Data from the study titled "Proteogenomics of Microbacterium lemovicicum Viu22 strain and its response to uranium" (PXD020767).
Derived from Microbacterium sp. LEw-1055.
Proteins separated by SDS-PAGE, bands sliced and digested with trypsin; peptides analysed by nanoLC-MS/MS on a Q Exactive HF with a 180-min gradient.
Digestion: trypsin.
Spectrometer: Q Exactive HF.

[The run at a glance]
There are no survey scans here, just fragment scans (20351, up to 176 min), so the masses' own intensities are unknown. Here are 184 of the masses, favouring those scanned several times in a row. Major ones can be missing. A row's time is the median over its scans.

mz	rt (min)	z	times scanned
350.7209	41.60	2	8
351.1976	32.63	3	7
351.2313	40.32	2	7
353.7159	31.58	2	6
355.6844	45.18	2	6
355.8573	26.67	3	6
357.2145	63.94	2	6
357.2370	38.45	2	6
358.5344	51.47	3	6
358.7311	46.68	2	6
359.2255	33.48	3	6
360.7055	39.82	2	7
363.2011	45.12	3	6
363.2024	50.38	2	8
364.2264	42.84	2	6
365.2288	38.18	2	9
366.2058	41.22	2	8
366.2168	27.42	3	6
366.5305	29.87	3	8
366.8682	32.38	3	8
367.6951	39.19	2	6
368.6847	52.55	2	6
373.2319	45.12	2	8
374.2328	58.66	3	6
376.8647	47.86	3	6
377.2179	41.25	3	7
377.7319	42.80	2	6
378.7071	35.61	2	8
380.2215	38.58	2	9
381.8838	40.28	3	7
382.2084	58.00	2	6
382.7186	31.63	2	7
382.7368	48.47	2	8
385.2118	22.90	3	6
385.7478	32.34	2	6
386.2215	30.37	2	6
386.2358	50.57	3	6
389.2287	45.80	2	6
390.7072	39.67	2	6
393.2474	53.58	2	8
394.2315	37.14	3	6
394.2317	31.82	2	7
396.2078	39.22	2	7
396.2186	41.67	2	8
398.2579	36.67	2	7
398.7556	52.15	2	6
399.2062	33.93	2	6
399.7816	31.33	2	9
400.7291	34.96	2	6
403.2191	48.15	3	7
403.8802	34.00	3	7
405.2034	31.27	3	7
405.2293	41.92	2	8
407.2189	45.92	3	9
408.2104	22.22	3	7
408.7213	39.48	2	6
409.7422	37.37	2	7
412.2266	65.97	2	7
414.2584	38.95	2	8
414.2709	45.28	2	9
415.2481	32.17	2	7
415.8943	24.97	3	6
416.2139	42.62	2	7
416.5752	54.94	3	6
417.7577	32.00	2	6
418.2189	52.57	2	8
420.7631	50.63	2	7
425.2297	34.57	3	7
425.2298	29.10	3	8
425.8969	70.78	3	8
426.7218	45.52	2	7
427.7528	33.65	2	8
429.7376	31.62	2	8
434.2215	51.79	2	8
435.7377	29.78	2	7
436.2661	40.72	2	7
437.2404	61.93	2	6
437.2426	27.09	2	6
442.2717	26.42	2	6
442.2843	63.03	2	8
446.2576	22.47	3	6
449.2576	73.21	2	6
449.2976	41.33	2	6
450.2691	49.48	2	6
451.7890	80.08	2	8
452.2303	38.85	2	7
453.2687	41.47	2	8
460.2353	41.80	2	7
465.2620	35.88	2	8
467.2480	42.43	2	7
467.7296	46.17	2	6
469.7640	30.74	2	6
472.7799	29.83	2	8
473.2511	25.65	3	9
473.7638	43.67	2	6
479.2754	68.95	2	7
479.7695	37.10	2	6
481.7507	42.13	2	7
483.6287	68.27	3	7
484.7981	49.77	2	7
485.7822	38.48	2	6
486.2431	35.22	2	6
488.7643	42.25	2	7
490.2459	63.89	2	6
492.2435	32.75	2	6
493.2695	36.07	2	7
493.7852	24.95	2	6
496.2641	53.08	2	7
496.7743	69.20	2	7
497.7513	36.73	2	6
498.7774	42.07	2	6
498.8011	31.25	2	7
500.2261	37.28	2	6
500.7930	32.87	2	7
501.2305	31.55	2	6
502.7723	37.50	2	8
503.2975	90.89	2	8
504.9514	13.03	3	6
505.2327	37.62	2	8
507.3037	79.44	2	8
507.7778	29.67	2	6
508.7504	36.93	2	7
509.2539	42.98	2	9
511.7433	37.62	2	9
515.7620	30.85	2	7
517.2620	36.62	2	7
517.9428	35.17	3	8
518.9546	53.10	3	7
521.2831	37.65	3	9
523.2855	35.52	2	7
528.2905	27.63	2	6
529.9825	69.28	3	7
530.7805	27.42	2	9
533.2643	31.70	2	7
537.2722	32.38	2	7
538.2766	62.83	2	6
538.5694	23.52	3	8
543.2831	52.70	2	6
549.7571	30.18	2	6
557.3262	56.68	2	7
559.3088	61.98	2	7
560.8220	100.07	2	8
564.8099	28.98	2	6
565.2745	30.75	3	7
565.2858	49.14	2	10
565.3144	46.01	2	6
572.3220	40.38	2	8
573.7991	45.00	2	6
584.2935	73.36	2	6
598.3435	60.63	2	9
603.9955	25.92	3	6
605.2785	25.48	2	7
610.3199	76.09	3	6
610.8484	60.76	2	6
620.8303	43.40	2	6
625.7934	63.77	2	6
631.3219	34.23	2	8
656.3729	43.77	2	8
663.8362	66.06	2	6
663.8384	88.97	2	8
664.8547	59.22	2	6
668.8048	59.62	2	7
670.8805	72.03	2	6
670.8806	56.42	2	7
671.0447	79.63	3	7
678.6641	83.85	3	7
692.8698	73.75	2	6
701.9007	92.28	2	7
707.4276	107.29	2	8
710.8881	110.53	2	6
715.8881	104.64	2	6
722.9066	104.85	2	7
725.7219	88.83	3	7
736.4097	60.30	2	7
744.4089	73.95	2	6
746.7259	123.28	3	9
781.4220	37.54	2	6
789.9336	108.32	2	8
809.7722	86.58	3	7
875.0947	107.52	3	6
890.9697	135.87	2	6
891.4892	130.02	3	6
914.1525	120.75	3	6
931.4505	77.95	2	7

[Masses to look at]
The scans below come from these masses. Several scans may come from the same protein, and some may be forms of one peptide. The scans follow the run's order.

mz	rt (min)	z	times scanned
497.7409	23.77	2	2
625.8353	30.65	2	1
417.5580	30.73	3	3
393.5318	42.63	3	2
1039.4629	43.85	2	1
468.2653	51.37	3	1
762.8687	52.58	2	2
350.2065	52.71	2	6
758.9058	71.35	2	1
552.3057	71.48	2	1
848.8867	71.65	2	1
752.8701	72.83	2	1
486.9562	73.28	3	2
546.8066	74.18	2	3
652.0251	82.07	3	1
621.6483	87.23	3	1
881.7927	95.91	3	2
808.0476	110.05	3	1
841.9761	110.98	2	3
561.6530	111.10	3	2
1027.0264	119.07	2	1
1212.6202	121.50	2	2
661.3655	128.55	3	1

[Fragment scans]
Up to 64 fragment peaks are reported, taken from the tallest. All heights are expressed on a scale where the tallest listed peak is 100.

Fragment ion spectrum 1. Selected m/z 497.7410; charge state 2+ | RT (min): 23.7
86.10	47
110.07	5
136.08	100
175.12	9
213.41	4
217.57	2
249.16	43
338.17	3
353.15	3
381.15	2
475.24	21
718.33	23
Assignment: YIGADHYR
Confidence: 0.90
Next best: none
Identified fragments: y1 175.12; y3 475.24; y6 718.33; a2 249.16; GADH internal 381.15; L/I immonium 86.10; H immonium 110.07; Y immonium 136.08

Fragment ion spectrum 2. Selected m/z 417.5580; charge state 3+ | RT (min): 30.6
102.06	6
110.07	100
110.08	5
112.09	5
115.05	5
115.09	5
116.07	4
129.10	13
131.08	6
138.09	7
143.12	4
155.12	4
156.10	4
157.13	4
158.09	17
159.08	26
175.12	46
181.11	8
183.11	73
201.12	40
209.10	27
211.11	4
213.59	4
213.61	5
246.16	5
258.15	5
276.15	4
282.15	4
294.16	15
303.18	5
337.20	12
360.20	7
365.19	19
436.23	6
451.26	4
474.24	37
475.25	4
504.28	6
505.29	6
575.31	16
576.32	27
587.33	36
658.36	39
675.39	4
Assignment: EVAGVHALGGGGAR
Confidence: 0.99
Next best: none
Identified fragments: y1 175.12; y2 246.16; y3 303.18; y4 360.20; y6 474.24; y7 587.33; y8 658.36; y1-NH3 158.09; b2-H2O 211.11; b3-H2O 282.15; a1 102.06; a2 201.12; GG internal 115.05; HA-CO internal 181.11; HA internal 209.10; GVH internal 294.16; AGVH internal 365.19; H immonium 110.07; R-NH3 immonium 112.09

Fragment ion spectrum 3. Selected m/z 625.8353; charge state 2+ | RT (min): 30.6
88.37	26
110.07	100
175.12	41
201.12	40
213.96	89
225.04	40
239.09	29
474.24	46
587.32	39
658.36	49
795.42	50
The same neutral mass as scan 2, in a different charge state and at about the same time. Recurring here: that scan's y1, y6, y7 and y8.
Assignment: EVAGVHALGGGGAR
Confidence: 0.90
Next best: none
Identified fragments: y1 175.12; y6 474.24; y7 587.32; y8 658.36; y9 795.42; a2 201.12; H immonium 110.07

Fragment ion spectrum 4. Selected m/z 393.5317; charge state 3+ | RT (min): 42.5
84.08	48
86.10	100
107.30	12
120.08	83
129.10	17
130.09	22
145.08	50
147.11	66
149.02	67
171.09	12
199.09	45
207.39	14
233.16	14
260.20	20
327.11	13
Assignment: DRDGNDVFLK
Confidence: 0.60
Next best: none
Identified fragments: y1 147.11; y2 260.20; y1-H2O 129.10; y1-NH3 130.09; K-NH3 immonium 84.08; L/I immonium 86.10; F immonium 120.08

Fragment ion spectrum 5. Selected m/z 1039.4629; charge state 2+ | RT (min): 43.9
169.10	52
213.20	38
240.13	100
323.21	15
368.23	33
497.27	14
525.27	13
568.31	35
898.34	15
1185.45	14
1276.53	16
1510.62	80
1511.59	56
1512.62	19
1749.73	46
Assignment: AEKPAAPVESAEPAADATDSE plus a sodium ion in place of a proton (+21.982 Da), site not determined
Confidence: 0.40
Next best: none
Identified fragments: y9 898.34; y12 1185.45; y15 1510.62; y18 1749.73; b5 497.27; b6 568.31; PAA internal 240.13; KPAA internal 368.23

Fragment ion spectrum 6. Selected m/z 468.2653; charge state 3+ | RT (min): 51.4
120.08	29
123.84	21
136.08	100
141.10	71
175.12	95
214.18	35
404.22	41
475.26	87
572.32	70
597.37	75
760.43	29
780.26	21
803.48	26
Assignment: LVRLDYAPAGATR
Confidence: 0.99
Next best: none
Identified fragments: y1 175.12; y4 404.22; y5 475.26; y6 572.32; b5 597.37; b6 760.43; Y immonium 136.08

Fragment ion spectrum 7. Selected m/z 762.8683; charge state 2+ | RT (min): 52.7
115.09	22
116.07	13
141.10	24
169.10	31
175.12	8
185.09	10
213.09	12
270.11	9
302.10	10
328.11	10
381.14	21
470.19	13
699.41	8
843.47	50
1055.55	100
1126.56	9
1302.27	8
Assignment: EGDPAPDGSGPVSLAR
Confidence: 0.90
Next best: none
Identified fragments: y1 175.12; y7 699.41; y9 843.47; y11 1055.55; b3 302.10; b5 470.19; b4-H2O 381.14; PA-CO internal 141.10; PA internal 169.10; DP-CO internal 185.09; DP internal 213.09; GDP internal 270.11

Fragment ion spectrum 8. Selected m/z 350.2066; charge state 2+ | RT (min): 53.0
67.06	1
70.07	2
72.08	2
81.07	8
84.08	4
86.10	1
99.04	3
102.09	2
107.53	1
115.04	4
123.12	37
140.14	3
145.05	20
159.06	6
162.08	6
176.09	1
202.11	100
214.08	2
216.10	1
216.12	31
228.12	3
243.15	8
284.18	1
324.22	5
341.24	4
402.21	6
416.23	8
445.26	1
Assignment: no reliable match

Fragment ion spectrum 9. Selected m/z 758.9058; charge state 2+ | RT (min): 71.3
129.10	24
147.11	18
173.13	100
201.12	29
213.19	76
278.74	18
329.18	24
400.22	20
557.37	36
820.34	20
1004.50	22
Assignment: SLQAIDATC(cam)PLVTK
Confidence: 0.90
Next best: none
Identified fragments: y1 147.11; y5 557.37; b2 201.12; b3 329.18; b4 400.22; y1-H2O 129.10; a2 173.13

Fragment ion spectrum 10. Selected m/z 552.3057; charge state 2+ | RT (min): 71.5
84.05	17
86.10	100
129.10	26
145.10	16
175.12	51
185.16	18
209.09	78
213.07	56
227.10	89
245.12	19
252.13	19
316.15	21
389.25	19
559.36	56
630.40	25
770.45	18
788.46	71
Assignment: (ac)-TTAGTAGLLTR
Confidence: 0.99
Next best: none
Identified fragments: y1 175.12; y3 389.25; y5 559.36; y6 630.40; y8 788.46; b2 245.12; b3 316.15; y8-H2O 770.45; b2-H2O 227.10; L/I immonium 86.10

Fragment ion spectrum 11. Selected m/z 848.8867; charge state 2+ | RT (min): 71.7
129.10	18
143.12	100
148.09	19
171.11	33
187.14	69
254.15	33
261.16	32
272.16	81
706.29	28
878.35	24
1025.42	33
Assignment: GITIDATFGDSGDADNK
Confidence: 0.90
Next best: none
Identified fragments: y2 261.16; y7 706.29; y9 878.35; y10 1025.42; b2 171.11; b3 272.16; y1-H2O 129.10; b3-H2O 254.15; a2 143.12

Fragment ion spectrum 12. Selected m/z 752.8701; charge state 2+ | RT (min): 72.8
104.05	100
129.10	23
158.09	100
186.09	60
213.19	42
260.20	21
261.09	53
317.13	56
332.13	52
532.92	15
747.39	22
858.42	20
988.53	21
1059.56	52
Assignment: NAMEAIQADDSVLK
Confidence: 0.90
Next best: none
Identified fragments: y2 260.20; y7 747.39; y9 988.53; y10 1059.56; b2 186.09; b3 317.13; y1-H2O 129.10; y8-NH3 858.42; a2 158.09; ME internal 261.09; AME internal 332.13; M immonium 104.05

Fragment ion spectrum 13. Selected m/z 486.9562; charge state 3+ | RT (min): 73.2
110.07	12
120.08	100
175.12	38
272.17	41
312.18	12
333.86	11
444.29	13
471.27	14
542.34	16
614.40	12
Assignment: SRVQVFQGIVIGR
Confidence: 0.90
Next best: none
Identified fragments: y1 175.12; y4 444.29; y6 614.40; b4 471.27; F immonium 120.08

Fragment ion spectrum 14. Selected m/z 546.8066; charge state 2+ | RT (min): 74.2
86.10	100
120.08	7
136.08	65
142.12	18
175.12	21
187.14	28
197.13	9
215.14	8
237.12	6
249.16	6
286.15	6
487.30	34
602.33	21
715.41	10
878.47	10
Assignment: ITYLDALQR
Confidence: 0.99
Next best: none
Identified fragments: y1 175.12; y4 487.30; y5 602.33; y6 715.41; y7 878.47; b2 215.14; y2-NH3 286.15; b2-H2O 197.13; a2 187.14; L/I immonium 86.10; Y immonium 136.08

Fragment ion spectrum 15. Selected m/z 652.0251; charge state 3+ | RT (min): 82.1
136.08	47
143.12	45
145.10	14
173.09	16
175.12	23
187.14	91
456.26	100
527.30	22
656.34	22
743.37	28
Assignment: TLQQLLKDATVSEAPPSR
Confidence: 0.90
Next best: none
Identified fragments: y1 175.12; y4 456.26; y5 527.30; y6 656.34; y7 743.37; a2 187.14; AT-CO internal 145.10; AT internal 173.09

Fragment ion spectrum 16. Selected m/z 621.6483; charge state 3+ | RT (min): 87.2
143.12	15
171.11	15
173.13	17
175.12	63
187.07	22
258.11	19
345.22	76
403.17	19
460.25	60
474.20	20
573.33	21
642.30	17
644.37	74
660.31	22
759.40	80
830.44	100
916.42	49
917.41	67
Assignment: QPGHASVAADVADALDAVR
Confidence: 0.90
Next best: none
Identified fragments: y1 175.12; y3 345.22; y4 460.25; y5 573.33; y6 644.37; y7 759.40; y8 830.44; b4-NH3 403.17; b5-NH3 474.20; b7-NH3 660.31; b10-H2O 916.42; b10-NH3 917.41; VA-CO internal 143.12; VA internal 171.11; AD internal 187.07; AAD internal 258.11

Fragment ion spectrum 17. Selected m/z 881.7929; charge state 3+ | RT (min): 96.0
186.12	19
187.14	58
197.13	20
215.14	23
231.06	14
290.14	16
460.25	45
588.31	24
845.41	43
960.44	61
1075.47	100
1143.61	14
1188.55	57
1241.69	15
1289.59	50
Assignment: VALDTGKPVGFGVLTLDDEQQGLDR
Confidence: 0.90
Next best: none
Identified fragments: y2 290.14; y4 460.25; y5 588.31; y7 845.41; y8 960.44; y9 1075.47; y10 1188.55; y11 1289.59; b13 1241.69; GK internal 186.12; LT-CO internal 187.14; PV internal 197.13; LT internal 215.14; DD internal 231.06

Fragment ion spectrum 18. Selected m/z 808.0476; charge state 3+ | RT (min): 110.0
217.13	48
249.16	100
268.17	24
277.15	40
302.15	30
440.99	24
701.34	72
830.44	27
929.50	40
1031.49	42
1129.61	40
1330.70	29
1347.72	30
Assignment: YIVFNFDTM(ox)PFGATTPEADAAK
Confidence: 0.60
Next best: none
Identified fragments: y7 701.34; y11 1031.49; b2 277.15; a2 249.16; PFG internal 302.15

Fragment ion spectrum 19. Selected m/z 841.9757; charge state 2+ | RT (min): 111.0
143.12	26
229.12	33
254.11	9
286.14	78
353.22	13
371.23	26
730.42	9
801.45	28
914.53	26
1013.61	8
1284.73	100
Assignment: LDGIPSSVLAAALTQAR
Confidence: 0.90
Next best: none
Identified fragments: y7 730.42; y8 801.45; y9 914.53; y10 1013.61; y13 1284.73; b2 229.12; b3 286.14; SVLA internal 371.23

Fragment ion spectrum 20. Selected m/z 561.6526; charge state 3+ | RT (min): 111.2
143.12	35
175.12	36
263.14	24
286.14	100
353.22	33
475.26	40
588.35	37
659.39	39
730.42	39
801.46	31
Same neutral mass as scan 19, in a different charge state and at about the same time. The peaks in common include that scan's b3, y7 and y8.
Assignment: LDGIPSSVLAAALTQAR
Confidence: 0.90
Next best: none
Identified fragments: y1 175.12; y4 475.26; y5 588.35; y6 659.39; y7 730.42; y8 801.46; b3 286.14

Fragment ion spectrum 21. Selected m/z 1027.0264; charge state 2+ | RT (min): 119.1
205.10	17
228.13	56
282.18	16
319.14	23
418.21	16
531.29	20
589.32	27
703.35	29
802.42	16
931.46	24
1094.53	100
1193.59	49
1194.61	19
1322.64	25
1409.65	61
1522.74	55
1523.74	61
Assignment: LNFGVLSEVYEVNPVMSR
Confidence: 0.99
Next best: none
Identified fragments: y5 589.32; y6 703.35; y7 802.42; y8 931.46; y9 1094.53; y10 1193.59; y11 1322.64; y12 1409.65; y13 1522.74; b2 228.13; b5 531.29; FG internal 205.10; NFG internal 319.14; NFGV internal 418.21; y13 isotope 1523.74

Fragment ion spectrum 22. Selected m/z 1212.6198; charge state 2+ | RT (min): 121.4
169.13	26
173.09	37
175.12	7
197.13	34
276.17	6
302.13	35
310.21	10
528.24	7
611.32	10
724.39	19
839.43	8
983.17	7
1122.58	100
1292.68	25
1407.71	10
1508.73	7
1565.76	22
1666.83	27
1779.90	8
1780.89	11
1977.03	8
Assignment: TAEFPVLTGTDGIPSVDISTFTR
Confidence: 0.99
Next best: none
Identified fragments: y1 175.12; y2 276.17; y5 611.32; y6 724.39; y7 839.43; y10 1122.58; y12 1292.68; y13 1407.71; y14 1508.73; y15 1565.76; y16 1666.83; y17 1779.90; b2 173.09; b3 302.13; b5-H2O 528.24; PV-CO internal 169.13; PV internal 197.13; PVL internal 310.21; y17 isotope 1780.89

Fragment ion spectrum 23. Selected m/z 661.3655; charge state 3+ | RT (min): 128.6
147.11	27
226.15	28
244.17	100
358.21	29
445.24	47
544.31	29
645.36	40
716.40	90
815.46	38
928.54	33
Assignment: SGVDPSLIDAVLVATVSNPK
Confidence: 0.90
Next best: none
Identified fragments: y1 147.11; y2 244.17; y3 358.21; y4 445.24; y5 544.31; y6 645.36; y7 716.40; y8 815.46; y2-H2O 226.15

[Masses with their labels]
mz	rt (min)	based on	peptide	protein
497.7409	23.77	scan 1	YIGADHYR	atpD
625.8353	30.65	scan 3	EVAGVHALGGGGAR	-
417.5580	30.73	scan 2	EVAGVHALGGGGAR	-
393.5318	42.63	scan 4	DRDGNDVFLK (uncertain)	-
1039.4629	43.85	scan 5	AEKPAAPVESAEPAADATDSE with a sodium ion in place of a proton (+21.982 Da); the site is not settled (only a guess)	-
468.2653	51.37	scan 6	LVRLDYAPAGATR	-
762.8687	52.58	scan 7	EGDPAPDGSGPVSLAR	-
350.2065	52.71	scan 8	no label	-
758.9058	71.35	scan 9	SLQAIDATC(cam)PLVTK	-
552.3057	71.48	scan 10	(ac)-TTAGTAGLLTR	-
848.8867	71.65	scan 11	GITIDATFGDSGDADNK	-
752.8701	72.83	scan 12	NAMEAIQADDSVLK	-
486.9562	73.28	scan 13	SRVQVFQGIVIGR	-
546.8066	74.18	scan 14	ITYLDALQR	-
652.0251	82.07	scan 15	TLQQLLKDATVSEAPPSR	-
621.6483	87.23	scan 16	QPGHASVAADVADALDAVR	-
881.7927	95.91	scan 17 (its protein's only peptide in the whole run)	VALDTGKPVGFGVLTLDDEQQGLDR	ribH (rests on one peptide)
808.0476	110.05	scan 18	YIVFNFDTM(ox)PFGATTPEADAAK (uncertain)	-
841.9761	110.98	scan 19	LDGIPSSVLAAALTQAR	-
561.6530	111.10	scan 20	LDGIPSSVLAAALTQAR	-
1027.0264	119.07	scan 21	LNFGVLSEVYEVNPVMSR	-
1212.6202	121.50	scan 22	TAEFPVLTGTDGIPSVDISTFTR	-
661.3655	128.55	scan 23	SGVDPSLIDAVLVATVSNPK	-